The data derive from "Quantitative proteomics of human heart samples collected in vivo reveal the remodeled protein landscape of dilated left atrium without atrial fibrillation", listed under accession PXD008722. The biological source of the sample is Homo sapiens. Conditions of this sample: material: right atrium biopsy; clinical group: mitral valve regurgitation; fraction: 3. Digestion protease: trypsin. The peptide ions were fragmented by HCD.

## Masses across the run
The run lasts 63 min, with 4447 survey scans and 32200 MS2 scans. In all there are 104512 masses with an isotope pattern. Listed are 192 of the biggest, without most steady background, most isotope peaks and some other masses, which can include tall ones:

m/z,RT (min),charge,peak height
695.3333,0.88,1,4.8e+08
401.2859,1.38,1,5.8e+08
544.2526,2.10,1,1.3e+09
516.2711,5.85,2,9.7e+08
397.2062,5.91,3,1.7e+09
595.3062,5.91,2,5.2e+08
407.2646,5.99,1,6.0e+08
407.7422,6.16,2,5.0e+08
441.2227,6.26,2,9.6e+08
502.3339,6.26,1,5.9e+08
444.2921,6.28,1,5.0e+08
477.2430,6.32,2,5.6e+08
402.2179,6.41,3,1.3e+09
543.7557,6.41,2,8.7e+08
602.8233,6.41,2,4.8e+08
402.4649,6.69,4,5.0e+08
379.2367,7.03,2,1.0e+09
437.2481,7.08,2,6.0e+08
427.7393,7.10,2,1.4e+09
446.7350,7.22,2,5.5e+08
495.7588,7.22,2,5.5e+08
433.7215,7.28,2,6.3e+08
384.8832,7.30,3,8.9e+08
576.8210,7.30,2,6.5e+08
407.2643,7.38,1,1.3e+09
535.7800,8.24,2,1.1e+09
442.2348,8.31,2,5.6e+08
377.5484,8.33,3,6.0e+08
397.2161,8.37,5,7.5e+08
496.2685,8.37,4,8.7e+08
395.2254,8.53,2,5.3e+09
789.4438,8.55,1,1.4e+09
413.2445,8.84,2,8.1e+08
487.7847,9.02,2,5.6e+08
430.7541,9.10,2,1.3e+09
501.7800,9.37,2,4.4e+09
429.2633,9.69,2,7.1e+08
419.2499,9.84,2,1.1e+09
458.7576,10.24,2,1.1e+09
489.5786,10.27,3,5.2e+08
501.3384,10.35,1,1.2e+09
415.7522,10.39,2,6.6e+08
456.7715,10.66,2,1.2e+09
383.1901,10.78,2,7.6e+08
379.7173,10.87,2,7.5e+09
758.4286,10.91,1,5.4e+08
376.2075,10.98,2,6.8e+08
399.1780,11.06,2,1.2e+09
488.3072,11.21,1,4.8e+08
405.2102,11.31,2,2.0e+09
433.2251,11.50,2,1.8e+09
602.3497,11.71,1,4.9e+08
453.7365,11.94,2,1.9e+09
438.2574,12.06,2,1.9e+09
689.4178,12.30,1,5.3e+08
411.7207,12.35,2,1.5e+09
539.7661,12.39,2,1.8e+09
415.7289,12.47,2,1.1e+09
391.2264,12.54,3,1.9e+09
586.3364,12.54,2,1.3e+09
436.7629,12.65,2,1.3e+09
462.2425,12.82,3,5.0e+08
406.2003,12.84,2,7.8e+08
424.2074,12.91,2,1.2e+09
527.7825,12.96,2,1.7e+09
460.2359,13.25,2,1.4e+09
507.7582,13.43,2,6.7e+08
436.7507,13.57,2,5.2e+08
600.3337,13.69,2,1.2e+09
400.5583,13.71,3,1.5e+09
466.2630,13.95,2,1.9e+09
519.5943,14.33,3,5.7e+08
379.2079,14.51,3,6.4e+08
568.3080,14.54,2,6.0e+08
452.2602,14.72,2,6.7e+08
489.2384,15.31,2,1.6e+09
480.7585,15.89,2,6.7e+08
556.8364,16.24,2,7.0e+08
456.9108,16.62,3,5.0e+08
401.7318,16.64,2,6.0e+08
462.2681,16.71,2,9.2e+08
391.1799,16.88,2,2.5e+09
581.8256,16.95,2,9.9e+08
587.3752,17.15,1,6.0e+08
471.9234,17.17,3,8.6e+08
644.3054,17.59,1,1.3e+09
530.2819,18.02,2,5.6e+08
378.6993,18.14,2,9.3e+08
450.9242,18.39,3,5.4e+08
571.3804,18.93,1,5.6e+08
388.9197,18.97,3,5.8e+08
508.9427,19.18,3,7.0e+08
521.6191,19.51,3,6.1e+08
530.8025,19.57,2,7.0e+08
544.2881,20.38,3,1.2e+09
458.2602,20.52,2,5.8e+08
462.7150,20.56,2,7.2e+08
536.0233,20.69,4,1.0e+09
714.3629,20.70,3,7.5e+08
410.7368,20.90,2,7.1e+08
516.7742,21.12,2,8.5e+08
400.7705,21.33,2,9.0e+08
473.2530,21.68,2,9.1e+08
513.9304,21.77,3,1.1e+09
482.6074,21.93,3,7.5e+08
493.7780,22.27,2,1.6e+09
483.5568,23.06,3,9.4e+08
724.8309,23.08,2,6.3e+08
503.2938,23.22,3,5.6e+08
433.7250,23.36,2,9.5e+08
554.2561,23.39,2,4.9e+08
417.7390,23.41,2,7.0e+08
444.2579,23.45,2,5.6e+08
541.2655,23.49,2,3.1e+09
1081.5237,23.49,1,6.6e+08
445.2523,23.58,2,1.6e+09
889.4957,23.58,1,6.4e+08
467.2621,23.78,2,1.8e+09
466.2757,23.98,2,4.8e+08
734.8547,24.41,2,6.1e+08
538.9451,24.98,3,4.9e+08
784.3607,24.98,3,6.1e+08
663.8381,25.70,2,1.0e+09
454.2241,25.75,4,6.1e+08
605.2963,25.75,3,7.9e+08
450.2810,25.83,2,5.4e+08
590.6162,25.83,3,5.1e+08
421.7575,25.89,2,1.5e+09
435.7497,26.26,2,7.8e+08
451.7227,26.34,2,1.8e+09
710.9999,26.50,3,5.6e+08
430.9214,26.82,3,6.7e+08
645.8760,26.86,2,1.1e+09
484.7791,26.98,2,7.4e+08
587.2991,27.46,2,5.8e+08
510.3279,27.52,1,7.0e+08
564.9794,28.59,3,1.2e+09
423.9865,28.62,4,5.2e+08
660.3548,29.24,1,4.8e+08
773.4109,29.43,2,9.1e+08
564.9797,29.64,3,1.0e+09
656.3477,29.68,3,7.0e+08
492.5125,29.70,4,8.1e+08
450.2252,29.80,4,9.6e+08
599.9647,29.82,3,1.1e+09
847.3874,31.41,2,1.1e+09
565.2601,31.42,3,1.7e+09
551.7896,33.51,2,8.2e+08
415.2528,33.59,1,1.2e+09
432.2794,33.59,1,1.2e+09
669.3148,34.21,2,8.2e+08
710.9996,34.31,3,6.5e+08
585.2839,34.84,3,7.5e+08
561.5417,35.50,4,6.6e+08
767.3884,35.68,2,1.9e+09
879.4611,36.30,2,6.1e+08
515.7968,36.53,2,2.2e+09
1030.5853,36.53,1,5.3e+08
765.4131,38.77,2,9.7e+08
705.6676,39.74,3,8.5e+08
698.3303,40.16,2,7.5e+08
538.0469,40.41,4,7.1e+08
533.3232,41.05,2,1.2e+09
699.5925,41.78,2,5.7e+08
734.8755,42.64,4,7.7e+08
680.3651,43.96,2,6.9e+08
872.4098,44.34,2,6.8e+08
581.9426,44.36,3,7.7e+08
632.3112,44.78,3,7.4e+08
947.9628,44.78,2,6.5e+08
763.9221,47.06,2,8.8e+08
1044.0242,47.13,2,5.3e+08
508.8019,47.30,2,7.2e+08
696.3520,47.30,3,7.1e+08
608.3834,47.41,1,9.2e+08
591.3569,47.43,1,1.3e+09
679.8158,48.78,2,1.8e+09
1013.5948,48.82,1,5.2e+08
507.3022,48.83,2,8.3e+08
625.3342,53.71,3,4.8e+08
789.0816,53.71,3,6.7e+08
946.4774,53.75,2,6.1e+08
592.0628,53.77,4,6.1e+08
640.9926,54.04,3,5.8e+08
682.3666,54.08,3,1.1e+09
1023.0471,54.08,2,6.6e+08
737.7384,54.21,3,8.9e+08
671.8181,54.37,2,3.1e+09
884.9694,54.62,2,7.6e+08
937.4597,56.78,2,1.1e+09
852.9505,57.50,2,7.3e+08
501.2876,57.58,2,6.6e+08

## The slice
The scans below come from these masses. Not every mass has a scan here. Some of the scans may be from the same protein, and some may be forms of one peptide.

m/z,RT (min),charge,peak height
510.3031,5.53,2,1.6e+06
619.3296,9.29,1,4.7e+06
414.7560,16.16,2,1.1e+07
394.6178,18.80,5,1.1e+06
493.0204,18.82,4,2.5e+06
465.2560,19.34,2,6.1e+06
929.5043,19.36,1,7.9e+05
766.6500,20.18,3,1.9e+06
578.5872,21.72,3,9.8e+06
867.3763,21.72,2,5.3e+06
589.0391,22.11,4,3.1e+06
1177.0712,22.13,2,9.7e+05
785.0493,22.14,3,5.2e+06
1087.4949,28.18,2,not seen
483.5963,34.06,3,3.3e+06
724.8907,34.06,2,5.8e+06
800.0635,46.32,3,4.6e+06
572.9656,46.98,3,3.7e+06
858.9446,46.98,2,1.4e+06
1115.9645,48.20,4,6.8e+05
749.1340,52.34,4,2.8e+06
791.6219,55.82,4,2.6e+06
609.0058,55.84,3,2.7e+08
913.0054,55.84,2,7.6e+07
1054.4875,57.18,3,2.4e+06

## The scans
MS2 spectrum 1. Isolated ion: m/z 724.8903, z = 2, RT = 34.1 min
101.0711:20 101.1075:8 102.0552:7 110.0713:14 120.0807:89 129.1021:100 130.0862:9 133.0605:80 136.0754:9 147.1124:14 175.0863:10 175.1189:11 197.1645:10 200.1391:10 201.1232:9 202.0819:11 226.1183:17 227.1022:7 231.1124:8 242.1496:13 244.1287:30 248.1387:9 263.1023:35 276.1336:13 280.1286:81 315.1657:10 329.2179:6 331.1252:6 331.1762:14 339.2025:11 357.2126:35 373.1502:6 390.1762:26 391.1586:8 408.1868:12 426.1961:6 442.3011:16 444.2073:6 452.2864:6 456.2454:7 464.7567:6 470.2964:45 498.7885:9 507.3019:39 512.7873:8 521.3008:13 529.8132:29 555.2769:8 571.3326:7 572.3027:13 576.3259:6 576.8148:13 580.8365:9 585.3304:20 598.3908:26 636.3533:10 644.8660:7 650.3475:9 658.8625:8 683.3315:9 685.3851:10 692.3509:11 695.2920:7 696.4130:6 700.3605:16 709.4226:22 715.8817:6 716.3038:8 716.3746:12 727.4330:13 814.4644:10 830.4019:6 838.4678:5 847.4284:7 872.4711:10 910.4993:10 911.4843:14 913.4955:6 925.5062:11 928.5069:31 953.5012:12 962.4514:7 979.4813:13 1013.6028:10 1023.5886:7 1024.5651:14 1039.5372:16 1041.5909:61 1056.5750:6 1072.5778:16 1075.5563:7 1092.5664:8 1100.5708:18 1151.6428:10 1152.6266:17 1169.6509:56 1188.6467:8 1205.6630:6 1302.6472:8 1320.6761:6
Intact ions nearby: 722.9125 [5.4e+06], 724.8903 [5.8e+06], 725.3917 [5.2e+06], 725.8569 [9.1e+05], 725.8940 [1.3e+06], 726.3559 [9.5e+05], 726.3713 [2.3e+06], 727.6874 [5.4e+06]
Interpretation: KDILKESNIQFN
P(correct): 99%
What each peak is: y1 at 133.0605 | y2 at 280.1286 | y3 at 408.1868 | y8 at 979.4813 | y9 at 1092.5664 | y11 at 1320.6761 | b2 at 244.1287 | b3 at 357.2126 | b4 at 470.2964 | b5 at 598.3908 | b6 at 727.4330 | b7 at 814.4644 | b8 at 928.5069 | b8++ at 464.7567 | b9 at 1041.5909 | b9++ at 521.3008 | b10 at 1169.6509 | b10++ at 585.3304 | b11++ at 658.8625 | y2-NH3 at 263.1023 | y3-H2O at 390.1762 | y3-NH3 at 391.1586 | y8-NH3 at 962.4514 | b2-H2O at 226.1183 | b2-NH3 at 227.1022 | b3-H2O at 339.2025 | b4-H2O at 452.2864 | b6-H2O at 709.4226 | b8-H2O at 910.4993 | b8-NH3 at 911.4843 | b8-NH3++ at 456.2454 | b9-H2O at 1023.5886 | b9-NH3 at 1024.5651 | b9-NH3++ at 512.7873 | b10-H2O at 1151.6428 | b10-NH3 at 1152.6266 | b10-H2O++ at 576.3259 | b10-NH3++ at 576.8148 | b11-NH3++ at 650.3475 | a1 at 101.1075 | a3 at 329.2179 | a4 at 442.3011 | a9 at 1013.6028 | p-H2O++ at 715.8817 | p-NH3++ at 716.3746 | int. SN at 202.0819 | int. IQ at 242.1496 | int. QF-CO at 248.1387 | int. QF at 276.1336 | int. SNI at 315.1657 | int. ESN at 331.1252 | int. ESNI at 444.2073 | Q immonium at 101.0711 | E immonium at 102.0552 | F immonium at 120.0807

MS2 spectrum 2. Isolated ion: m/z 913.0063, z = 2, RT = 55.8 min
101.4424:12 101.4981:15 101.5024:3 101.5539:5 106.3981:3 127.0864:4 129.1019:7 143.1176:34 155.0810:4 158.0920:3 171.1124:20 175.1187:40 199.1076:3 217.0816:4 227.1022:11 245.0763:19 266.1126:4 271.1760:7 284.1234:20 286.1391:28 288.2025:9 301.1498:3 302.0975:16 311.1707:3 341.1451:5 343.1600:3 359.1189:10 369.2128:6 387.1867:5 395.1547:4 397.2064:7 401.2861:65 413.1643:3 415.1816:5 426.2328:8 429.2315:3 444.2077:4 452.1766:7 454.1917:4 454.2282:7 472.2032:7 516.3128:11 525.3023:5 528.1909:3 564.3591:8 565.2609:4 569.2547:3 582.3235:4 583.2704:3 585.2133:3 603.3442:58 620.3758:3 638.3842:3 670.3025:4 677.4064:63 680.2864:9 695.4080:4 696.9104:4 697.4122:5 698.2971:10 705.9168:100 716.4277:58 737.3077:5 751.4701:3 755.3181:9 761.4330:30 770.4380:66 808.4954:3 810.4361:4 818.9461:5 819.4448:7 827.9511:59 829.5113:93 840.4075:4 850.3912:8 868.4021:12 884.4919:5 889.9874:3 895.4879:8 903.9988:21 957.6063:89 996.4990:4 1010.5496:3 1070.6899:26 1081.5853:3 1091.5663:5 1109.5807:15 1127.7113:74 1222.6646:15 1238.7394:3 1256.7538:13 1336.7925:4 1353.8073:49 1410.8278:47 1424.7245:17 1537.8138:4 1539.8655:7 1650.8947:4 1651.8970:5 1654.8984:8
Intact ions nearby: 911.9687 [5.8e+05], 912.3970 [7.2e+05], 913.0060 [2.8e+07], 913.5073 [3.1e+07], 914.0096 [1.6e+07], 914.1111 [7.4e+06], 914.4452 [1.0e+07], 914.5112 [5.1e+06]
Interpretation: GIDEGPEGLKLISDIIR
P(correct): 99%
What each peak is: y1 at 175.1187 | y2 at 288.2025 | y3 at 401.2861 | y4 at 516.3128 | y5 at 603.3442 | y6 at 716.4277 | y7 at 829.5113 | y8 at 957.6063 | y9 at 1070.6899 | y10 at 1127.7113 | y10++ at 564.3591 | y11 at 1256.7538 | y12 at 1353.8073 | y12++ at 677.4064 | y13 at 1410.8278 | y13++ at 705.9168 | y14 at 1539.8655 | y14++ at 770.4380 | y15 at 1654.8984 | y15++ at 827.9511 | y16++ at 884.4919 | b2 at 171.1124 | b3 at 286.1391 | b4 at 415.1816 | b5 at 472.2032 | b6 at 569.2547 | b7 at 698.2971 | b8 at 755.3181 | b9 at 868.4021 | b10 at 996.4990 | b11 at 1109.5807 | b12 at 1222.6646 | b14 at 1424.7245 | b15 at 1537.8138 | b16 at 1650.8947 | y1-NH3 at 158.0920 | y2-NH3 at 271.1760 | y11-H2O at 1238.7394 | y13-H2O++ at 696.9104 | y14-H2O++ at 761.4330 | y15-H2O++ at 818.9461 | y15-NH3++ at 819.4448 | b5-H2O at 454.1917 | b7-H2O at 680.2864 | b8-H2O at 737.3077 | b9-H2O at 850.3912 | b11-H2O at 1091.5663 | a2 at 143.1176 | a4 at 387.1867 | a5 at 444.2077 | a7 at 670.3025 | a9 at 840.4075 | a11 at 1081.5853 | p-H2O++ at 903.9988 | int. GP-CO at 127.0864 | int. GP at 155.0810 | int. PE-CO at 199.1076 | int. DE-CO at 217.0816 | int. PE at 227.1022 | int. DE at 245.0763 | int. EGP-H2O at 266.1126 | int. EGP at 284.1234 | int. DEG at 302.0975 | int. GPEG at 341.1451 | int. PEGL at 397.2064 | int. EGPE at 413.1643 | int. LISD at 429.2315 | int. PEGLK at 525.3023 | int. PEGLKL at 638.3842 | y13-H2O++ isotope at 697.4122 | b16 isotope at 1651.8970

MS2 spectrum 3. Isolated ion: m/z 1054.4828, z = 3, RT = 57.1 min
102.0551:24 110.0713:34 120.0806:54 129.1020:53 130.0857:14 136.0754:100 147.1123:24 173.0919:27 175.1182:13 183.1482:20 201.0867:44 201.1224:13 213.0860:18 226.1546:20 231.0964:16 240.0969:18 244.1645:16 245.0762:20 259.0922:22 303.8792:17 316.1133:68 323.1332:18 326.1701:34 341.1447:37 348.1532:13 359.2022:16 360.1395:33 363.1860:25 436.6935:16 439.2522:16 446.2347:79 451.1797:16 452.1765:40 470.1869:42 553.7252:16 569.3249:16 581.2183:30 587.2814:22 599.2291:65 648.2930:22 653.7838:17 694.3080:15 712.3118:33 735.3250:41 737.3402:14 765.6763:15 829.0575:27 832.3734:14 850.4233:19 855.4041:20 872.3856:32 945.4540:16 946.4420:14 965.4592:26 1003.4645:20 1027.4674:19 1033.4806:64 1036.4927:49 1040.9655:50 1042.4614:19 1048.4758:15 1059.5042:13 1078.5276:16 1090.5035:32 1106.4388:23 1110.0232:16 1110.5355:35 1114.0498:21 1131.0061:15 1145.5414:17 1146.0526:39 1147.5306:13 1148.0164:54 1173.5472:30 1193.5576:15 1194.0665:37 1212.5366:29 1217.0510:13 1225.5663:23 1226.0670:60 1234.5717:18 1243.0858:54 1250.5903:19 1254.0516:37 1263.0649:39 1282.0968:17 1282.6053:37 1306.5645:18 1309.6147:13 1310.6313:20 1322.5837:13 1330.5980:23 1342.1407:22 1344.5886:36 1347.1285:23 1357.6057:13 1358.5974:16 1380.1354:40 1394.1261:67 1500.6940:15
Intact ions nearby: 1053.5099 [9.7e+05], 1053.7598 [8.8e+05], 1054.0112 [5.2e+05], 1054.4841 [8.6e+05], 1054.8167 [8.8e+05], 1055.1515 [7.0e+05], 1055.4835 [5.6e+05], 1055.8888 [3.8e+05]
Interpretation: (pyro)-QQTEELC(cam)ATIDKVLQDSLSM(ox)HSSDSPSR
P(correct): 99%
What each peak is: y1 at 175.1182 | y3 at 359.2022 | y4 at 446.2347 | y6 at 648.2930 | y7 at 735.3250 | y8 at 872.3856 | y8++ at 436.6935 | y10 at 1106.4388 | y10++ at 553.7252 | y12 at 1306.5645 | y12++ at 653.7838 | y17++ at 945.4540 | y19++ at 1059.5042 | y20++ at 1110.0232 | y22++ at 1225.5663 | y23++ at 1282.0968 | b2 at 240.0969 | b3 at 341.1447 | b4 at 470.1869 | b5 at 599.2291 | b6 at 712.3118 | b20++ at 1145.5414 | b24++ at 1358.5974 | y22-CH4SO++ at 1193.5576 | y22-NH3++ at 1217.0510 | b3-H2O at 323.1332 | b4-H2O at 452.1765 | b5-H2O at 581.2183 | b6-H2O at 694.3080 | p-H2O+++ at 1048.4758 | int. TEE at 360.1395 | E immonium at 102.0551 | H immonium at 110.0713 | b20++ isotope at 1146.0526 | y22-CH4SO++ isotope at 1194.0665 | y22++ isotope at 1226.0670 | y23++ isotope at 1282.6053

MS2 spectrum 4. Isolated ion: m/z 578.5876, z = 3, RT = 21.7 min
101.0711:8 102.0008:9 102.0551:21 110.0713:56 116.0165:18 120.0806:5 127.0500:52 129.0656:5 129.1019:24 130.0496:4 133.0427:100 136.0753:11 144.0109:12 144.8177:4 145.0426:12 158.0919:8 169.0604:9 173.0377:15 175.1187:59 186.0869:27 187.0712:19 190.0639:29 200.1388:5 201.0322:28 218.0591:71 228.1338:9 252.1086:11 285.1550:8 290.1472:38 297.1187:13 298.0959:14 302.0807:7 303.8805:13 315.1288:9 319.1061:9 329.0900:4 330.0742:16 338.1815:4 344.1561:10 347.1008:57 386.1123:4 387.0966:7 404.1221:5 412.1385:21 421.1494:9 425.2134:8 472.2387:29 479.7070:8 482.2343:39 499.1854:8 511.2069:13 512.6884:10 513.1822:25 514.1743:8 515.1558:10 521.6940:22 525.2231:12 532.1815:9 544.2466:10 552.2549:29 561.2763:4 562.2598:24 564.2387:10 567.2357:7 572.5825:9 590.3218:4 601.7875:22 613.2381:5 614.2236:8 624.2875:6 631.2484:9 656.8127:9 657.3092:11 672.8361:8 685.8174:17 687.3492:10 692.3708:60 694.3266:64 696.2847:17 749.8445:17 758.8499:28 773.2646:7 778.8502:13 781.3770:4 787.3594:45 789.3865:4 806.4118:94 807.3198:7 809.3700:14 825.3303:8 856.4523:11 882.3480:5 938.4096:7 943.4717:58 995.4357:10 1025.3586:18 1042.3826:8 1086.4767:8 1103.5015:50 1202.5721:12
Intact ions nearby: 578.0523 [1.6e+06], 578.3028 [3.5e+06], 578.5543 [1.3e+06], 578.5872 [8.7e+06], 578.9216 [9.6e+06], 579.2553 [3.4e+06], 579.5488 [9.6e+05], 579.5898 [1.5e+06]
Interpretation: C(cam)GEGQVC(cam)HNLPGSYR
P(correct): 99%
What each peak is: y1 at 175.1187 | y2 at 338.1815 | y3 at 425.2134 | y4 at 482.2343 | y5++ at 290.1472 | y6 at 692.3708 | y7 at 806.4118 | y8 at 943.4717 | y8++ at 472.2387 | y9 at 1103.5015 | y9++ at 552.2549 | y10 at 1202.5721 | y10++ at 601.7875 | y12++ at 694.3266 | y13++ at 758.8499 | y14++ at 787.3594 | b2 at 218.0591 | b3 at 347.1008 | b4 at 404.1221 | b5 at 532.1815 | b6 at 631.2484 | b9 at 1042.3826 | b9++ at 521.6940 | y1-NH3 at 158.0919 | y5-H2O at 561.2763 | y5-NH3 at 562.2598 | y7-NH3 at 789.3865 | y9-NH3 at 1086.4767 | y11-H2O++ at 656.8127 | y11-NH3++ at 657.3092 | y12-NH3++ at 685.8174 | y13-H2O++ at 749.8445 | y14-NH3++ at 778.8502 | b3-H2O at 329.0900 | b4-H2O at 386.1123 | b5-H2O at 514.1743 | b5-NH3 at 515.1558 | b6-H2O at 613.2381 | b6-NH3 at 614.2236 | b7-H2O at 773.2646 | b9-NH3 at 1025.3586 | b9-H2O++ at 512.6884 | b9-NH3++ at 513.1822 | a1 at 133.0427 | a2 at 190.0639 | a3 at 319.1061 | p-H2O+++ at 572.5825 | int. GE-H2O at 169.0604 | int. GQ at 186.0869 | int. GE at 187.0712 | int. QV-CO at 200.1388 | int. QV at 228.1338 | int. HN at 252.1086 | int. GQV at 285.1550 | int. EGQ-H2O at 297.1187 | int. C(cam)H at 298.0959 | int. EGQ at 315.1288 | int. C(cam)HN at 412.1385 | int. VC(cam)HN at 511.2069 | int. QVC(cam)H at 525.2231 | Q immonium at 101.0711 | E immonium at 102.0551 | H immonium at 110.0713 | Y immonium at 136.0753

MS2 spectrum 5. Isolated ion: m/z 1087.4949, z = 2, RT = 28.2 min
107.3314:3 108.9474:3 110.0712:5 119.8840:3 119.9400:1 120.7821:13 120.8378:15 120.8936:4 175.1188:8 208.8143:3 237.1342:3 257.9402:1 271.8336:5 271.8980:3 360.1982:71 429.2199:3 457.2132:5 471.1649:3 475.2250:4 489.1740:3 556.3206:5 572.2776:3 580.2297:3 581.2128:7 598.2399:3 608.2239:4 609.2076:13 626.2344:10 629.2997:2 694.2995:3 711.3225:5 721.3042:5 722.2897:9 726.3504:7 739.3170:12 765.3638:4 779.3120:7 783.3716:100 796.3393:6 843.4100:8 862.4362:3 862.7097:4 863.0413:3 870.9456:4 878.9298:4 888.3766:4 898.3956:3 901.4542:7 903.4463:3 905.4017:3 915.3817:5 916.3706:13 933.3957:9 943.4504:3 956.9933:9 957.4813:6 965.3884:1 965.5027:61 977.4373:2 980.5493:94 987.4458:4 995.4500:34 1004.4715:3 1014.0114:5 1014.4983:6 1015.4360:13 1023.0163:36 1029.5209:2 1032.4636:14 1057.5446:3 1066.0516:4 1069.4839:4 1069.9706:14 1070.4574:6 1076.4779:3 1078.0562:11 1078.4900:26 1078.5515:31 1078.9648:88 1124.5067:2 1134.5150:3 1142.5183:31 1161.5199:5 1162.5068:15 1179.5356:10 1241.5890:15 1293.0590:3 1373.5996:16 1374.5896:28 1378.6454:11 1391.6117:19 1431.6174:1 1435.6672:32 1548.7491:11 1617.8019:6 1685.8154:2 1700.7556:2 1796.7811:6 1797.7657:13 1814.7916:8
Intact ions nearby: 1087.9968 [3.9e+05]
Interpretation: QC(cam)EAHLGHVFPDGPGPN(deam)GQR
P(correct): 99%
What each peak is: y1 at 175.1188 | y3 at 360.1982 | y4 at 475.2250 | y5 at 572.2776 | y6 at 629.2997 | y7 at 726.3504 | y8 at 783.3716 | y9 at 898.3956 | y10 at 995.4500 | y11 at 1142.5183 | y12 at 1241.5890 | y13 at 1378.6454 | y14 at 1435.6672 | y15 at 1548.7491 | y16 at 1685.8154 | y16++ at 843.4100 | y17++ at 878.9298 | y18++ at 943.4504 | b4 at 489.1740 | b5 at 626.2344 | b6 at 739.3170 | b7 at 796.3393 | b8 at 933.3957 | b9 at 1032.4636 | b10 at 1179.5356 | b12 at 1391.6117 | b17 at 1814.7916 | y4-H2O at 457.2132 | y10-H2O at 977.4373 | y11-H2O at 1124.5067 | b4-H2O at 471.1649 | b5-H2O at 608.2239 | b5-NH3 at 609.2076 | b6-H2O at 721.3042 | b6-NH3 at 722.2897 | b7-NH3 at 779.3120 | b8-H2O at 915.3817 | b8-NH3 at 916.3706 | b9-NH3 at 1015.4360 | b10-H2O at 1161.5199 | b10-NH3 at 1162.5068 | b12-H2O at 1373.5996 | b12-NH3 at 1374.5896 | b13-NH3 at 1431.6174 | b17-H2O at 1796.7811 | b17-NH3 at 1797.7657 | a5 at 598.2399 | a6 at 711.3225 | a8 at 905.4017 | a9 at 1004.4715 | p-H2O++ at 1078.4900 | int. HV at 237.1342 | H immonium at 110.0712

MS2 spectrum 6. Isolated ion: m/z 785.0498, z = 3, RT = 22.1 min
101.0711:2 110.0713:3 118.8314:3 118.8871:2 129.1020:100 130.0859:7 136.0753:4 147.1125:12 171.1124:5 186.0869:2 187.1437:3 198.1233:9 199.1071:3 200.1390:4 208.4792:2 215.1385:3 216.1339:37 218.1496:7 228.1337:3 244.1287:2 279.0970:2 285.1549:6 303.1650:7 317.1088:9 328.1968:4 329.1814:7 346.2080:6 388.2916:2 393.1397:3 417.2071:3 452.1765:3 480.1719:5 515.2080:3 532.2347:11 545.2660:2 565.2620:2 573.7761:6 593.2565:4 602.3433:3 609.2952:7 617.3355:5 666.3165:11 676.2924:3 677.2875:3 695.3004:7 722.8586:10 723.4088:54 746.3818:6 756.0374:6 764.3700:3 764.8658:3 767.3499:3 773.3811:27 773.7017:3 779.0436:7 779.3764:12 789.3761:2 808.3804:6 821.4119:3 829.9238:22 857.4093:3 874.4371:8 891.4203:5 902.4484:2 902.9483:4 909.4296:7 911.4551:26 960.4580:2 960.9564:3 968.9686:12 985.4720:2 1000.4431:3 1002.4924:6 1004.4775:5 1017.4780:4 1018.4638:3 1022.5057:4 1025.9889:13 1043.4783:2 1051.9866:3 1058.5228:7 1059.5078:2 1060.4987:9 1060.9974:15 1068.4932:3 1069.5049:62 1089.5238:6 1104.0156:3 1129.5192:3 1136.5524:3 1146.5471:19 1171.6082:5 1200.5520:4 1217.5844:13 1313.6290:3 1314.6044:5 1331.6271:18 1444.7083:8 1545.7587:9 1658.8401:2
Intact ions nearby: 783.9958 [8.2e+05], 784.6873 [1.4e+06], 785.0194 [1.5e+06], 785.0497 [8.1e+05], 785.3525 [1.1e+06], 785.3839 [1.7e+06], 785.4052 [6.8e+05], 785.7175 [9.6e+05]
Interpretation: SKSNDYLTLNAGSQQERDQAK
P(correct): 99%
What each peak is: y1 at 147.1125 | y2 at 218.1496 | y3 at 346.2080 | y5 at 617.3355 | y6 at 746.3818 | y7 at 874.4371 | y8 at 1002.4924 | y9 at 1089.5238 | y9++ at 545.2660 | y10 at 1146.5471 | y10++ at 573.7761 | y11 at 1217.5844 | y11++ at 609.2952 | y12 at 1331.6271 | y12++ at 666.3165 | y13 at 1444.7083 | y13++ at 722.8586 | y14 at 1545.7587 | y14++ at 773.3811 | y15 at 1658.8401 | y15++ at 829.9238 | y16++ at 911.4551 | y17++ at 968.9686 | y18++ at 1025.9889 | y19++ at 1069.5049 | y20+++ at 756.0374 | b2 at 216.1339 | b3 at 303.1650 | b4 at 417.2071 | b5 at 532.2347 | b6 at 695.3004 | b7 at 808.3804 | b8 at 909.4296 | b9 at 1022.5057 | b10 at 1136.5524 | b18++ at 1004.4775 | b19++ at 1068.4932 | b20++ at 1104.0156 | y1-H2O at 129.1020 | y1-NH3 at 130.0859 | y2-H2O at 200.1390 | y3-H2O at 328.1968 | y3-NH3 at 329.1814 | y7-NH3 at 857.4093 | y8-NH3 at 985.4720 | y10-NH3 at 1129.5192 | y10-NH3++ at 565.2620 | y11-NH3 at 1200.5520 | y12-NH3 at 1314.6044 | y14-H2O++ at 764.3700 | y14-NH3++ at 764.8658 | y15-NH3++ at 821.4119 | y16-H2O++ at 902.4484 | y16-NH3++ at 902.9483 | y17-NH3++ at 960.4580 | y18-NH3++ at 1017.4780 | y19-H2O++ at 1060.4987 | y19-NH3++ at 1060.9974 | b2-H2O at 198.1233 | b2-NH3 at 199.1071 | b3-H2O at 285.1549 | b5-NH3 at 515.2080 | b6-H2O at 677.2875 | b8-H2O at 891.4203 | p-H2O+++ at 779.0436 | p-NH3+++ at 779.3764 | int. NA at 186.0869 | int. LT-CO at 187.1437 | int. LT at 215.1385 | int. LN at 228.1337 | int. DY at 279.0970 | int. SND at 317.1088 | int. NDY at 393.1397 | int. SNDY at 480.1719 | Q immonium at 101.0711 | Y immonium at 136.0753 | y17-NH3++ isotope at 960.9564

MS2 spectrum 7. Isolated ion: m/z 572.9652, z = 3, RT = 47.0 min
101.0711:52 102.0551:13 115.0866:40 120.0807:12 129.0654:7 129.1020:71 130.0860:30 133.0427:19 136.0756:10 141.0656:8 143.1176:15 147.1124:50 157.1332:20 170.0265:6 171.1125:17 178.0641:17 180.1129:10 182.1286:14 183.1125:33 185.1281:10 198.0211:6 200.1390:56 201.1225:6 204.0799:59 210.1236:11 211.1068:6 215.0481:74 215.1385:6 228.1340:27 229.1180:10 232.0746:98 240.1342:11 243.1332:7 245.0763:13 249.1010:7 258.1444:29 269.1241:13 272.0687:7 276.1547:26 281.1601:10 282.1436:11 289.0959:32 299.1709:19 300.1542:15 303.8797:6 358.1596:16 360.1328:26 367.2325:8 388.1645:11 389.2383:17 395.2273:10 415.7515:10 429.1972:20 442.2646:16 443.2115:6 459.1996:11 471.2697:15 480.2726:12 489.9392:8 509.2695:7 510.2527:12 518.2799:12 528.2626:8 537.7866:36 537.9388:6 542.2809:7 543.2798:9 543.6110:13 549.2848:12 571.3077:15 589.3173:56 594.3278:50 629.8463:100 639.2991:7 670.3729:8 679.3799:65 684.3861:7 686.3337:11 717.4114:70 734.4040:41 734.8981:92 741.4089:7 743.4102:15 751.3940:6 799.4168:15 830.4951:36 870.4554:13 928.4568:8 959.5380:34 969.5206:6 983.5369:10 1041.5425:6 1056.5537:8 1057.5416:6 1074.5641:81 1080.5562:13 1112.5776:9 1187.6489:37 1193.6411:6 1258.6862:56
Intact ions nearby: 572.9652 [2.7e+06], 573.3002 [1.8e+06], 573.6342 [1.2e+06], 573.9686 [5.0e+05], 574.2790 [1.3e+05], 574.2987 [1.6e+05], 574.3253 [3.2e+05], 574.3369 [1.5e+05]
Interpretation: AC(cam)QVALDEIKAEIEK
P(correct): 99%
What each peak is: y1 at 147.1124 | y2 at 276.1547 | y3 at 389.2383 | y4 at 518.2799 | y5 at 589.3173 | y6 at 717.4114 | y7 at 830.4951 | y7++ at 415.7515 | y8 at 959.5380 | y8++ at 480.2726 | y9 at 1074.5641 | y9++ at 537.7866 | y10 at 1187.6489 | y10++ at 594.3278 | y11 at 1258.6862 | y11++ at 629.8463 | y12++ at 679.3799 | y13++ at 743.4102 | y14+++ at 549.2848 | b2 at 232.0746 | b3 at 360.1328 | b4 at 459.1996 | y1-H2O at 129.1020 | y1-NH3 at 130.0860 | y2-H2O at 258.1444 | y5-H2O at 571.3077 | y8-H2O++ at 471.2697 | y9-H2O at 1056.5537 | y9-NH3 at 1057.5416 | y12-H2O++ at 670.3729 | y13-H2O++ at 734.4040 | y13-NH3++ at 734.8981 | a2 at 204.0799 | int. VA-CO at 143.1176 | int. AL-CO at 157.1332 | int. VA at 171.1125 | int. AL at 185.1281 | int. KA at 200.1390 | int. LD-CO at 201.1225 | int. EI-CO at 215.1385 | int. QV at 228.1340 | int. LD at 229.1180 | int. EI at 243.1332 | int. DE at 245.0763 | int. C(cam)Q at 289.0959 | int. QVA at 299.1709 | int. ALD at 300.1542 | int. LDE at 358.1596 | int. C(cam)QV at 388.1645 | int. ALDE at 429.1972 | int. EIKA at 442.2646 | int. AEIE at 443.2115 | Q immonium at 101.0711 | E immonium at 102.0551 | C(cam) immonium at 133.0427

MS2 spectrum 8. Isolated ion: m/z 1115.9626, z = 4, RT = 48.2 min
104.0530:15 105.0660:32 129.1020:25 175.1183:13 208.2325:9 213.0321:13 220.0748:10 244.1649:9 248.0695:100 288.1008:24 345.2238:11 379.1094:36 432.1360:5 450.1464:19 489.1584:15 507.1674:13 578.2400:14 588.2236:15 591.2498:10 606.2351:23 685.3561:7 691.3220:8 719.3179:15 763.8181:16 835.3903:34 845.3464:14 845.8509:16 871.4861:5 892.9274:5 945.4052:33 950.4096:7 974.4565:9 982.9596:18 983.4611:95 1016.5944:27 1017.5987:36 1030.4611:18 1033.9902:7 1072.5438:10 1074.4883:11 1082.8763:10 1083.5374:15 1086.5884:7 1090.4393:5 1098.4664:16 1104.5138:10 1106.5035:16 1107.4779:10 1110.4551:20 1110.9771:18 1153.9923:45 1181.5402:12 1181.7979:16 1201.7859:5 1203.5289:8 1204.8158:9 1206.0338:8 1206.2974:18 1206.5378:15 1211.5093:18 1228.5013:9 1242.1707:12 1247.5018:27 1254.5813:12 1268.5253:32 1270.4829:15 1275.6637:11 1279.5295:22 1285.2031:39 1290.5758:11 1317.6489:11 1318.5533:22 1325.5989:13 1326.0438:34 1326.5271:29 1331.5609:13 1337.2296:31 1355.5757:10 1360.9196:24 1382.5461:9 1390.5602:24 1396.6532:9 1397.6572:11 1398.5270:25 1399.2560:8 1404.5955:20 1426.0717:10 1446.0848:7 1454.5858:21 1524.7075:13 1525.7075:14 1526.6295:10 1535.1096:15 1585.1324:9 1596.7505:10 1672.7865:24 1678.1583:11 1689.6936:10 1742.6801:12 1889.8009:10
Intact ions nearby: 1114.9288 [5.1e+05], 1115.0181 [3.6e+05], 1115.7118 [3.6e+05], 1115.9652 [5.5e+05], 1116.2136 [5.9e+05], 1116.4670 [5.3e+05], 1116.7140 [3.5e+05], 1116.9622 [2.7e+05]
Interpretation: SC(cam)MAGVLGAKEGETC(cam)GAEDNDSC(cam)GISLYKQC(cam)C(cam)DC(cam)C(cam)GLGLR as its M+2 isotope
P(correct): 99%
What each peak is: y1 at 175.1183 | y3 at 345.2238 | y7 at 835.3903 | y8 at 950.4096 | y9 at 1110.4551 | y10 at 1270.4829 | y11 at 1398.5270 | y12 at 1526.6295 | y12++ at 763.8181 | y13 at 1689.6936 | y13++ at 845.3464 | y15 at 1889.8009 | y15++ at 945.4052 | y17++ at 1030.4611 | y19++ at 1153.9923 | y20++ at 1211.5093 | y21++ at 1268.5253 | y22++ at 1326.0438 | y23++ at 1390.5602 | y24++ at 1426.0717 | y25++ at 1454.5858 | y27++ at 1585.1324 | y29++ at 1678.1583 | y30++ at 1742.6801 | y31+++ at 1204.8158 | y32+++ at 1228.5013 | y33+++ at 1247.5018 | y34+++ at 1285.2031 | y36+++ at 1337.2296 | y37+++ at 1360.9196 | y38+++ at 1404.5955 | b2 at 248.0695 | b3 at 379.1094 | b4 at 450.1464 | b5 at 507.1674 | b6 at 606.2351 | b7 at 719.3179 | b11 at 1104.5138 | b13 at 1290.5758 | y25-NH3++ at 1446.0848 | b4-H2O at 432.1360 | b5-H2O at 489.1584 | b6-H2O at 588.2236 | a2 at 220.0748 | a6 at 578.2400 | a7 at 691.3220 | M immonium at 104.0530 | y13++ isotope at 845.8509

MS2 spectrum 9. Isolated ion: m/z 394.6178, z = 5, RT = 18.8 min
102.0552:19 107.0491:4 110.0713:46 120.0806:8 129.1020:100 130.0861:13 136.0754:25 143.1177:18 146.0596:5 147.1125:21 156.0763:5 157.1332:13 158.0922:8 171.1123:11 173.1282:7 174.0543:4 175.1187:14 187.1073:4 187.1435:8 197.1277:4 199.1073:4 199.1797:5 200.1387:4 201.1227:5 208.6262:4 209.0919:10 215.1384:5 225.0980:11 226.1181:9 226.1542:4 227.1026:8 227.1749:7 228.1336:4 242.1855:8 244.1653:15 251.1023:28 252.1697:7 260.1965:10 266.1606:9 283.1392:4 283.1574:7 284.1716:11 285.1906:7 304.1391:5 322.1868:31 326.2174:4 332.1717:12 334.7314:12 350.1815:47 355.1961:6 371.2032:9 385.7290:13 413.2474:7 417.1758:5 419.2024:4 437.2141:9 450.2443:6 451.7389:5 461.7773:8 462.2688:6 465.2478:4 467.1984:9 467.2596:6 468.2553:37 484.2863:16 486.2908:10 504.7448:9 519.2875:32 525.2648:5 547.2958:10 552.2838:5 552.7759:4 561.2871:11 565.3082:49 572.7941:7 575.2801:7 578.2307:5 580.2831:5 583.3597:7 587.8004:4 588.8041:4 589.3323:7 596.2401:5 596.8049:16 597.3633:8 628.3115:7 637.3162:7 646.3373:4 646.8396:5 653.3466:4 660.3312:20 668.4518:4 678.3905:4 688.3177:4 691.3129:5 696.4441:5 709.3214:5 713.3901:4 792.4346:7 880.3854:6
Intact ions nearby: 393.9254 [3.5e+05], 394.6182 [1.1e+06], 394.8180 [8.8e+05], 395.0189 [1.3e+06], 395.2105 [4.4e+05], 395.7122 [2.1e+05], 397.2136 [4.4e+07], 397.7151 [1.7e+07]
Interpretation: VALKGNIETNHNLPPSHK
P(correct): 99%
What each peak is: y1 at 147.1125 | y2 at 284.1716 | y3 at 371.2032 | y4 at 468.2553 | y5 at 565.3082 | y5++ at 283.1574 | y6 at 678.3905 | y7 at 792.4346 | y8++ at 465.2478 | y10++ at 572.7941 | y11++ at 637.3162 | b2 at 171.1123 | b6 at 583.3597 | b7 at 696.4441 | b8++ at 413.2474 | b12++ at 646.3373 | y1-H2O at 129.1020 | y1-NH3 at 130.0861 | y2-H2O at 266.1606 | y4-H2O at 450.2443 | y4-NH3++ at 226.1181 | y5-H2O at 547.2958 | y11-H2O++ at 628.3115 | b5-H2O++ at 226.1542 | a2 at 143.1177 | int. PPSH at 419.2024 | int. TNHN at 467.1984 | E immonium at 102.0552 | H immonium at 110.0713 | b12++ isotope at 646.8396

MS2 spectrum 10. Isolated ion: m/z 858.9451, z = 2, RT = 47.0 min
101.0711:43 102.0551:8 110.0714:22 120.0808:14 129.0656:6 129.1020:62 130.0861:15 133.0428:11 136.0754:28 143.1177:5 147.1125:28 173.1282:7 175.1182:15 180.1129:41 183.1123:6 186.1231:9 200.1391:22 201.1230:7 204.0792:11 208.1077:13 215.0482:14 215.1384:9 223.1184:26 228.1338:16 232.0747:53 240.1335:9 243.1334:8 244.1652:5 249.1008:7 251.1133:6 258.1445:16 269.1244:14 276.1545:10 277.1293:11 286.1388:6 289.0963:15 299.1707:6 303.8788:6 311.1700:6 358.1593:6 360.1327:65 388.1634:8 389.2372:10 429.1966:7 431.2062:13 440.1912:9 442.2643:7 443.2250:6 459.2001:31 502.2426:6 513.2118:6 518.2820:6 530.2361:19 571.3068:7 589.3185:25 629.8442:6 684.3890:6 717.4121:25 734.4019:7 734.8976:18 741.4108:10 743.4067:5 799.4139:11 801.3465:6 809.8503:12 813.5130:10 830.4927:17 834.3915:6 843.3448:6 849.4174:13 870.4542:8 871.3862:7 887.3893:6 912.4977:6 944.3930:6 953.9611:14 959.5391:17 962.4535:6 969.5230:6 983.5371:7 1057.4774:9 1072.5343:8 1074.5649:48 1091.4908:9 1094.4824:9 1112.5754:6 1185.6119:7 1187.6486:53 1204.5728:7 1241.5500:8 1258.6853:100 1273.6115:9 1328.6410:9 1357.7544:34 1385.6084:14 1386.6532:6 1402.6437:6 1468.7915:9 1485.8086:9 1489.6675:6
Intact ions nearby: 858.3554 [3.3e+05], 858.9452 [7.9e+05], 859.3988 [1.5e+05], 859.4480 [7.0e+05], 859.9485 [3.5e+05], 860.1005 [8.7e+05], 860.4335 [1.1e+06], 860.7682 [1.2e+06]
Same neutral mass as scan 7, at another charge and at about the same time. The peaks in common include scan 7's y6, y7, y8, y9, y10, y11, y11++ and y13++.
Interpretation: AC(cam)QVALDEIKAEIEK
P(correct): 99%
What each peak is: y1 at 147.1125 | y2 at 276.1545 | y3 at 389.2372 | y4 at 518.2820 | y5 at 589.3185 | y6 at 717.4121 | y7 at 830.4927 | y8 at 959.5391 | y9 at 1074.5649 | y10 at 1187.6486 | y11 at 1258.6853 | y11++ at 629.8442 | y12 at 1357.7544 | y13 at 1485.8086 | y13++ at 743.4067 | b2 at 232.0747 | b3 at 360.1327 | b4 at 459.2001 | b5 at 530.2361 | b8 at 887.3893 | b12 at 1328.6410 | y1-H2O at 129.1020 | y1-NH3 at 130.0861 | y2-H2O at 258.1445 | y5-H2O at 571.3068 | y13-NH3 at 1468.7915 | y13-H2O++ at 734.4019 | y13-NH3++ at 734.8976 | b5-NH3 at 513.2118 | a2 at 204.0792 | a4 at 431.2062 | a5 at 502.2426 | int. KA at 200.1391 | int. EI-CO at 215.1384 | int. QV at 228.1338 | int. EI at 243.1334 | int. C(cam)Q at 289.0963 | int. QVA at 299.1707 | int. LDE at 358.1593 | int. C(cam)QV at 388.1634 | int. ALDE at 429.1966 | int. EIKA at 442.2643 | Q immonium at 101.0711 | E immonium at 102.0551 | C(cam) immonium at 133.0428

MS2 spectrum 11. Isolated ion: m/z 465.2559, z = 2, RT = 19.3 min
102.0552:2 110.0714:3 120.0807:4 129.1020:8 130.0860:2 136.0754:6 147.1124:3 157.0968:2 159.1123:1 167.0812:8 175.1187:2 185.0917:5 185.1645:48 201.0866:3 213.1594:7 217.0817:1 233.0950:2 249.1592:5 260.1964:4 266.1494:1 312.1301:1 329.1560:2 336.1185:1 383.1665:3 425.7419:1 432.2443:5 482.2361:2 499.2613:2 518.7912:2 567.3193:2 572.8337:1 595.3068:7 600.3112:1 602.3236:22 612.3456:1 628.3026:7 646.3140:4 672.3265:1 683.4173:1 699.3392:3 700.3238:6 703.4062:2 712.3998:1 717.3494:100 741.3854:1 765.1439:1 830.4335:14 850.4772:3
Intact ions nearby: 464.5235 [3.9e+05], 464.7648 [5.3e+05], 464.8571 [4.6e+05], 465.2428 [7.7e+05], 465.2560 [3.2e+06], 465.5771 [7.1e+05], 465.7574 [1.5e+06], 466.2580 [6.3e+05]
Interpretation: VIN(deam)GRAVEA
P(correct): 99%
What each peak is: y6 at 602.3236 | y7 at 717.3494 | y8 at 830.4335 | b2 at 213.1594 | b6 at 612.3456 | y2-H2O at 201.0866 | y7-H2O at 699.3392 | y7-NH3 at 700.3238 | a2 at 185.1645 | int. N(deam)GR at 329.1560 | E immonium at 102.0552

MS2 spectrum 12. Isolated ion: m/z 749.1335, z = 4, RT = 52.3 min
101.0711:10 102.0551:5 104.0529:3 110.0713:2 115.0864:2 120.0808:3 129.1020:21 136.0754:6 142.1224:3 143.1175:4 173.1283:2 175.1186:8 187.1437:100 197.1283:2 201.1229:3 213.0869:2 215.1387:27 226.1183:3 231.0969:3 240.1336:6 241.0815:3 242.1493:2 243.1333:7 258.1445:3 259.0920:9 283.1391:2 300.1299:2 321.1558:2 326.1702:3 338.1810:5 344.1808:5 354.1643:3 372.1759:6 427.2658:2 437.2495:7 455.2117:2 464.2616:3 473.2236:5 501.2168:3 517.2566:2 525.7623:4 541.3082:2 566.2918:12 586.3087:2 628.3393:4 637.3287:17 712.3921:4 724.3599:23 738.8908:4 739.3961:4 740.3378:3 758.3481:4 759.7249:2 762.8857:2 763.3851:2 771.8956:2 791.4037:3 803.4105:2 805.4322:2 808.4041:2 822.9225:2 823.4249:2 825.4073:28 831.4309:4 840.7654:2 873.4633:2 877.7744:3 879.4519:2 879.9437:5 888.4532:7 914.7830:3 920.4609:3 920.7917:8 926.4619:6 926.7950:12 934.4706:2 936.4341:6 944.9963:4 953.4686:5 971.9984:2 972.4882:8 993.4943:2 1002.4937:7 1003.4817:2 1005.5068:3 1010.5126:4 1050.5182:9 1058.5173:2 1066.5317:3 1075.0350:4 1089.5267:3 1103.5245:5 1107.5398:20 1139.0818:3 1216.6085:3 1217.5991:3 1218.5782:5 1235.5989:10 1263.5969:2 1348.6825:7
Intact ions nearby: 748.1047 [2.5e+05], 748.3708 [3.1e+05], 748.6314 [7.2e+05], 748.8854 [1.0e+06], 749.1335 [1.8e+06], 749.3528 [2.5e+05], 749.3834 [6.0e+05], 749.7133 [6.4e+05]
Interpretation: TIEELEKEMLNGQKLQGPQTSAEVYR as its M+2 isotope
P(correct): 99%
What each peak is: y1 at 175.1186 | y2 at 338.1810 | y3 at 437.2495 | y4 at 566.2918 | y5 at 637.3287 | y6 at 724.3599 | y7 at 825.4073 | y8 at 953.4686 | y9 at 1050.5182 | y9++ at 525.7623 | y10 at 1107.5398 | y11 at 1235.5989 | y12 at 1348.6825 | y13++ at 738.8908 | y15++ at 831.4309 | y16++ at 888.4532 | y17++ at 944.9963 | y18++ at 1010.5126 | y19++ at 1075.0350 | y20++ at 1139.0818 | y20+++ at 759.7249 | y24+++ at 926.4619 | b2 at 215.1387 | b3 at 344.1808 | b4 at 473.2236 | b5 at 586.3087 | b8 at 972.4882 | b9 at 1103.5245 | b10 at 1216.6085 | y2-NH3 at 321.1558 | y8-NH3 at 936.4341 | y10-H2O at 1089.5267 | y11-NH3 at 1218.5782 | y15-NH3++ at 822.9225 | y16-H2O++ at 879.4519 | y16-NH3++ at 879.9437 | y19-NH3++ at 1066.5317 | b2-H2O at 197.1283 | b3-H2O at 326.1702 | b4-H2O at 455.2117 | b16-NH3++ at 934.4706 | a2 at 187.1437 | int. PQ at 226.1183 | int. EE-CO at 231.0969 | int. EK-H2O at 240.1336 | int. EE-H2O at 241.0815 | int. LQ at 242.1493 | int. IE at 243.1333 | int. EK at 258.1445 | int. EE at 259.0920 | int. QGP at 283.1391 | int. NGQ at 300.1299 | int. IEE-H2O at 354.1643 | int. IEE at 372.1759 | int. GQKL at 427.2658 | int. EELE at 501.2168 | Q immonium at 101.0711 | E immonium at 102.0551 | M immonium at 104.0529 | Y immonium at 136.0754 | y13++ isotope at 739.3961 | y15-NH3++ isotope at 823.4249 | y24+++ isotope at 926.7950

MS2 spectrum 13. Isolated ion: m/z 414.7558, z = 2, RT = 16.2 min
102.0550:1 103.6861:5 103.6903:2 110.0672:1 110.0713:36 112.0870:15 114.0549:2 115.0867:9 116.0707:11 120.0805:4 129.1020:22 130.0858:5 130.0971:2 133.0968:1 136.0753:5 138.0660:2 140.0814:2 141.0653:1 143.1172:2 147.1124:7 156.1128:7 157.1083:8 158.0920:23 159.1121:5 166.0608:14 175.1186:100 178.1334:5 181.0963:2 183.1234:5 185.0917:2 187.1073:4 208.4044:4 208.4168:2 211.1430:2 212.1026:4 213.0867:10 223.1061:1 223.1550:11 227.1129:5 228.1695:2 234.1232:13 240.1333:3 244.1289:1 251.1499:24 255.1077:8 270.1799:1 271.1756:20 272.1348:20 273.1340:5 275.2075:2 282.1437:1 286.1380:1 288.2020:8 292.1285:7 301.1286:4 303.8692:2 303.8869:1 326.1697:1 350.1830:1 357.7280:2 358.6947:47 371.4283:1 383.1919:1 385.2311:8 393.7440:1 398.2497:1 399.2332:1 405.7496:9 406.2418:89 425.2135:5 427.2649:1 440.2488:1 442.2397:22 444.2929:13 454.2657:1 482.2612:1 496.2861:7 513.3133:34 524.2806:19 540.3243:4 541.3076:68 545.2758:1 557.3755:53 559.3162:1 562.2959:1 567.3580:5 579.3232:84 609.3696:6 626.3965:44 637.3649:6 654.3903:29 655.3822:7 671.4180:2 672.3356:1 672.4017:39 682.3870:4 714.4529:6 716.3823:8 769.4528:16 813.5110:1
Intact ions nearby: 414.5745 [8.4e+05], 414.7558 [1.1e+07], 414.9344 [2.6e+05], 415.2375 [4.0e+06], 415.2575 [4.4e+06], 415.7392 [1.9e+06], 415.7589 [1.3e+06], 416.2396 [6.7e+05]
Interpretation: RDLGVIR
P(correct): 99%
What each peak is: y1 at 175.1186 | y2 at 288.2020 | y4 at 444.2929 | y5 at 557.3755 | y6 at 672.4017 | b2 at 272.1348 | b4 at 442.2397 | b5 at 541.3076 | b6 at 654.3903 | y1-H2O at 157.1083 | y1-NH3 at 158.0920 | y2-NH3 at 271.1756 | y4-NH3 at 427.2649 | y6-NH3 at 655.3822 | b2-NH3 at 255.1077 | b4-NH3 at 425.2135 | b5-NH3 at 524.2806 | b6-NH3 at 637.3649 | a5 at 513.3133 | a6 at 626.3965 | p-H2O++ at 405.7496 | p-NH3++ at 406.2418 | int. LGV at 270.1799 | int. DLG at 286.1380 | R-NH3 immonium at 112.0870

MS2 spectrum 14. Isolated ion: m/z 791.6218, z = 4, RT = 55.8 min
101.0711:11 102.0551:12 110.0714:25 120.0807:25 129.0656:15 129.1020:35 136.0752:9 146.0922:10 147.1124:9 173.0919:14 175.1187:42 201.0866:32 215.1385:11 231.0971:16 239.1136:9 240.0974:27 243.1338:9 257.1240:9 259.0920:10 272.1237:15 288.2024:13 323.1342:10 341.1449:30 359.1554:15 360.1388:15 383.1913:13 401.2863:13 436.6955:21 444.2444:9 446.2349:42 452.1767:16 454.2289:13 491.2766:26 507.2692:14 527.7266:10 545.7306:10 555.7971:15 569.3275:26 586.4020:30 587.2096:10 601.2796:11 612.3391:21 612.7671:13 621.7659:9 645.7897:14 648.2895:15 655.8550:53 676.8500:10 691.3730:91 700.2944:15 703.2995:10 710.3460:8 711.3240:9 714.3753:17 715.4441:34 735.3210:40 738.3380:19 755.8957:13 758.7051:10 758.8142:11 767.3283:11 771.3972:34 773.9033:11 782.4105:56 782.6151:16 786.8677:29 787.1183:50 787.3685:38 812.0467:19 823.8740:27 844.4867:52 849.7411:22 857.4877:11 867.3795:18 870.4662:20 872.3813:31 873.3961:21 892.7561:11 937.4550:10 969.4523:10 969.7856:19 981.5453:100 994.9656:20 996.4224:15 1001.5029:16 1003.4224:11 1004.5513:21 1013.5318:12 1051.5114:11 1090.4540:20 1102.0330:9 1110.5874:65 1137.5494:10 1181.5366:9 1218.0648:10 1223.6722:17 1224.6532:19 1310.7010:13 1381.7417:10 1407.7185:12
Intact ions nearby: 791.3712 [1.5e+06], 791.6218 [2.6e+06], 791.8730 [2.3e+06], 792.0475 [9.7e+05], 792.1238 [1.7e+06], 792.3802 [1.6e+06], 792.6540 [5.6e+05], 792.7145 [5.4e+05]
Interpretation: QQTEELC(cam)ATIDKVLQDSLSMHSSDSPSR as its M+1 isotope
P(correct): 99%
What each peak is: y1 at 175.1187 | y4 at 446.2349 | y6 at 648.2895 | y7 at 735.3210 | y8 at 872.3813 | y8++ at 436.6955 | y9 at 1003.4224 | y10 at 1090.4540 | y10++ at 545.7306 | y12++ at 645.7897 | y13++ at 703.2995 | y14++ at 767.3283 | y15++ at 823.8740 | y17++ at 937.4550 | y18++ at 994.9656 | y19++ at 1051.5114 | y20++ at 1102.0330 | y21++ at 1137.5494 | y21+++ at 758.7051 | y22+++ at 812.0467 | y23+++ at 849.7411 | y24+++ at 892.7561 | y26+++ at 969.4523 | b2 at 257.1240 | y14-NH3++ at 758.8142 | b2-H2O at 239.1136 | b2-NH3 at 240.0974 | b3-NH3 at 341.1449 | b6-H2O at 711.3240 | a1 at 101.0711 | p-H2O++++ at 786.8677 | p-NH3++++ at 787.1183 | int. SPS at 272.1237 | int. QTE at 359.1554 | int. TEE at 360.1388 | E immonium at 102.0551 | H immonium at 110.0714 | p-NH3++++ isotope at 787.3685 | y26+++ isotope at 969.7856

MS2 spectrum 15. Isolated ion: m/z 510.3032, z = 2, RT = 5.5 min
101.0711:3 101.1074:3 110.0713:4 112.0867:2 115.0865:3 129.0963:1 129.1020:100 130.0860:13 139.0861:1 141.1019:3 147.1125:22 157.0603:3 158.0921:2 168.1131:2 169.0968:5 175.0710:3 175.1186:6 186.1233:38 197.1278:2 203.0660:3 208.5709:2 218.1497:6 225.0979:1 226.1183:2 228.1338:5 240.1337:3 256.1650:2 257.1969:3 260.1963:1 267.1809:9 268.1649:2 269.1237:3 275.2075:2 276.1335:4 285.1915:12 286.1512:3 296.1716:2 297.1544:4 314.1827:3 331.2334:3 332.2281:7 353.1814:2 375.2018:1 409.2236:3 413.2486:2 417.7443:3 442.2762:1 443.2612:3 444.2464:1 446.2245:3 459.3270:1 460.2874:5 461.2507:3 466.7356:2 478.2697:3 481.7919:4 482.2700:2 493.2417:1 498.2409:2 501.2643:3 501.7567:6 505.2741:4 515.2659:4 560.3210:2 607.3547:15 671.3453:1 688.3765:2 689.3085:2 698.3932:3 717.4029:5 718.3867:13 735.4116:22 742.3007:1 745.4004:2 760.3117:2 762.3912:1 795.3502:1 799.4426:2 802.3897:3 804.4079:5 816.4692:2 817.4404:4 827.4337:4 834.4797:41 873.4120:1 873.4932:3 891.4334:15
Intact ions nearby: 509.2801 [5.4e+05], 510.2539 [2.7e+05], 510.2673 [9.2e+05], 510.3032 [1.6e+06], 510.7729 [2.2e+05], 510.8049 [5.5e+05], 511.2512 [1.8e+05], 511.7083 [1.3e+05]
Interpretation: GKVQFQGKK
P(correct): 99%
What each peak is: y1 at 147.1125 | y2 at 275.2075 | y3 at 332.2281 | y4 at 460.2874 | y5 at 607.3547 | y6 at 735.4116 | y7 at 834.4797 | y7++ at 417.7443 | y8++ at 481.7919 | b2 at 186.1233 | b3 at 285.1915 | b4 at 413.2486 | b5 at 560.3210 | b6 at 688.3765 | b7 at 745.4004 | b8 at 873.4932 | y1-H2O at 129.1020 | y1-NH3 at 130.0860 | y4-H2O at 442.2762 | y4-NH3 at 443.2612 | y6-NH3 at 718.3867 | b2-H2O at 168.1131 | b2-NH3 at 169.0968 | b3-H2O at 267.1809 | b3-NH3 at 268.1649 | b6-NH3 at 671.3453 | a3 at 257.1969 | a7 at 717.4029 | int. VQ at 228.1338 | int. QF at 276.1335 | int. QGK at 314.1827 | int. VQF at 375.2018 | int. FQGK at 461.2507 | Q immonium at 101.0711 | K immonium at 101.1074

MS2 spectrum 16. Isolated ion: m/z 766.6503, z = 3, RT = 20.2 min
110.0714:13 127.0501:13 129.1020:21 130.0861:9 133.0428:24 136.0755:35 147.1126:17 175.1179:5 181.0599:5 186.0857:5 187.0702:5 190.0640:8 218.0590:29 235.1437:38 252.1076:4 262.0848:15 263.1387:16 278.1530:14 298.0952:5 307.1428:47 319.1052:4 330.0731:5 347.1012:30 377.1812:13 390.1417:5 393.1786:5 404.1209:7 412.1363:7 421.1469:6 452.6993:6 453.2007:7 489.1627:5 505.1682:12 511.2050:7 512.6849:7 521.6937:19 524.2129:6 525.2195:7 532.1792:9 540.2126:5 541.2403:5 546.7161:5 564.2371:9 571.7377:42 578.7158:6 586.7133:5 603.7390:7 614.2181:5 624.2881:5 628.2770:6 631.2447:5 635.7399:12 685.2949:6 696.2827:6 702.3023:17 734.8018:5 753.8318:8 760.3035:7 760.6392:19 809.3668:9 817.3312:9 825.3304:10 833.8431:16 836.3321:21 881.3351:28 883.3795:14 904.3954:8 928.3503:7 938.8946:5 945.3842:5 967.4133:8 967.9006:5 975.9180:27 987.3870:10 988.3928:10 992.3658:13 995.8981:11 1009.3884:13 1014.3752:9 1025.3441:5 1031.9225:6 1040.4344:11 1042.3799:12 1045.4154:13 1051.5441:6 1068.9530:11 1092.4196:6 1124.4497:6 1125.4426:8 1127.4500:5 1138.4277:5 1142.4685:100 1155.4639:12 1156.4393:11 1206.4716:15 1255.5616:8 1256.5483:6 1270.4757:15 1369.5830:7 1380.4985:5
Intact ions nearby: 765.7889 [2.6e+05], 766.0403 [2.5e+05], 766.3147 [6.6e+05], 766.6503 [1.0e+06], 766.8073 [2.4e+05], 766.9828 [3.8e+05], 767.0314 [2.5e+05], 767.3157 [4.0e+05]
Interpretation: C(cam)GEGQVC(cam)HNLPGSYRC(cam)DC(cam)K as its M+1 isotope
P(correct): 99%
What each peak is: y1 at 147.1126 | y2 at 307.1428 | y7 at 988.3928 | y8 at 1045.4154 | y9 at 1142.4685 | y9++ at 571.7377 | y10 at 1255.5616 | y10++ at 628.2770 | y11 at 1369.5830 | y11++ at 685.2949 | y12++ at 753.8318 | y13++ at 833.8431 | y14++ at 883.3795 | y16++ at 975.9180 | y17++ at 1040.4344 | y18++ at 1068.9530 | b2 at 218.0590 | b3 at 347.1012 | b4 at 404.1209 | b5 at 532.1792 | b6 at 631.2447 | b9 at 1042.3799 | b9++ at 521.6937 | b10 at 1155.4639 | b17++ at 995.8981 | y1-H2O at 129.1020 | y1-NH3 at 130.0861 | y9-H2O at 1124.4497 | y9-NH3 at 1125.4426 | y13-NH3++ at 825.3304 | y15-NH3++ at 938.8946 | y16-NH3++ at 967.4133 | y17-NH3++ at 1031.9225 | b6-NH3 at 614.2181 | b9-NH3 at 1025.3441 | b9-H2O++ at 512.6849 | b10-NH3 at 1138.4277 | b17-NH3++ at 987.3870 | a1 at 133.0428 | a2 at 190.0640 | a3 at 319.1052 | p-H2O+++ at 760.3035 | p-NH3+++ at 760.6392 | int. GQ at 186.0857 | int. GE at 187.0702 | int. HN at 252.1076 | int. C(cam)H at 298.0952 | int. C(cam)HN at 412.1363 | int. VC(cam)HN at 511.2050 | int. QVC(cam)H at 525.2195 | H immonium at 110.0714 | Y immonium at 136.0755

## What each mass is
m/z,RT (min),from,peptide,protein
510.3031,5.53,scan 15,GKVQFQGKK,SSB
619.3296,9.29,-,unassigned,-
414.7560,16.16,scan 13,RDLGVIR,LYRM4
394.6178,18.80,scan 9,VALKGNIETNHNLPPSHK,IDH3G
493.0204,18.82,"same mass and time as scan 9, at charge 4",VALKGNIETNHNLPPSHK,IDH3G
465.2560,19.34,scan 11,VIN(deam)GRAVEA,IDH3G
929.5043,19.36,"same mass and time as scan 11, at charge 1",VIN(deam)GRAVEA,IDH3G
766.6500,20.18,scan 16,C(cam)GEGQVC(cam)HNLPGSYRC(cam)DC(cam)K as its M+1 isotope,FBLN2
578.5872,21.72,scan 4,C(cam)GEGQVC(cam)HNLPGSYR,FBLN2
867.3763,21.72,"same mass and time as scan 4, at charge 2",C(cam)GEGQVC(cam)HNLPGSYR,FBLN2
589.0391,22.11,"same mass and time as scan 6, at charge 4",SKSNDYLTLNAGSQQERDQAK,MLIP
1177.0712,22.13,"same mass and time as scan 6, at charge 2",SKSNDYLTLNAGSQQERDQAK,MLIP
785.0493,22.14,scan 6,SKSNDYLTLNAGSQQERDQAK,MLIP
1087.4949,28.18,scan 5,QC(cam)EAHLGHVFPDGPGPN(deam)GQR,MSRB2
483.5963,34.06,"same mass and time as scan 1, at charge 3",KDILKESNIQFN,MRPS31
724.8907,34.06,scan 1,KDILKESNIQFN,MRPS31
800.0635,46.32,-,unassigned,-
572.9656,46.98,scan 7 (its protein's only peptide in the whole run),AC(cam)QVALDEIKAEIEK,ARFGEF2 (rests on one peptide)
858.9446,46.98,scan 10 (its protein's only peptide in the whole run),AC(cam)QVALDEIKAEIEK,ARFGEF2 (rests on one peptide)
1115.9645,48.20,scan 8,SC(cam)MAGVLGAKEGETC(cam)GAEDNDSC(cam)GISLYKQC(cam)C(cam)DC(cam)C(cam)GLGLR as its M+2 isotope,FBLN2
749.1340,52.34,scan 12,TIEELEKEMLNGQKLQGPQTSAEVYR as its M+2 isotope,GPD1L
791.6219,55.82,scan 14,QQTEELC(cam)ATIDKVLQDSLSMHSSDSPSR as its M+1 isotope,MLIP
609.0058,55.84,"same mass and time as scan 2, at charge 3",GIDEGPEGLKLISDIIR,GPD1L
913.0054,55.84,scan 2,GIDEGPEGLKLISDIIR,GPD1L
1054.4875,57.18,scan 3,(pyro)-QQTEELC(cam)ATIDKVLQDSLSM(ox)HSSDSPSR,MLIP

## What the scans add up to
- Scans 2 and 12: 2 peptides of Glycerol-3-phosphate dehydrogenase 1-like protein (GPD1L, Q8N335). These scans cover residues 123-139 and 285-310 of its 351 residues.
- Scans 3, 6 and 14: 2 peptides of Muscular LMNA-interacting protein (MLIP, Q5VWP3). These scans cover residues 85-105 and 794-821 of its 993 residues.
- Scans 4, 8 and 16: 3 peptides of Fibulin-2 (FBLN2, P98095). These scans cover residues 488-527 and 869-887 of its 1184 residues.
- Scans 9 and 11: 2 peptides of Isocitrate dehydrogenase [NAD] subunit gamma, mitochondrial (IDH3G, P51553). These scans cover residues 112-129 and 385-393 of its 393 residues.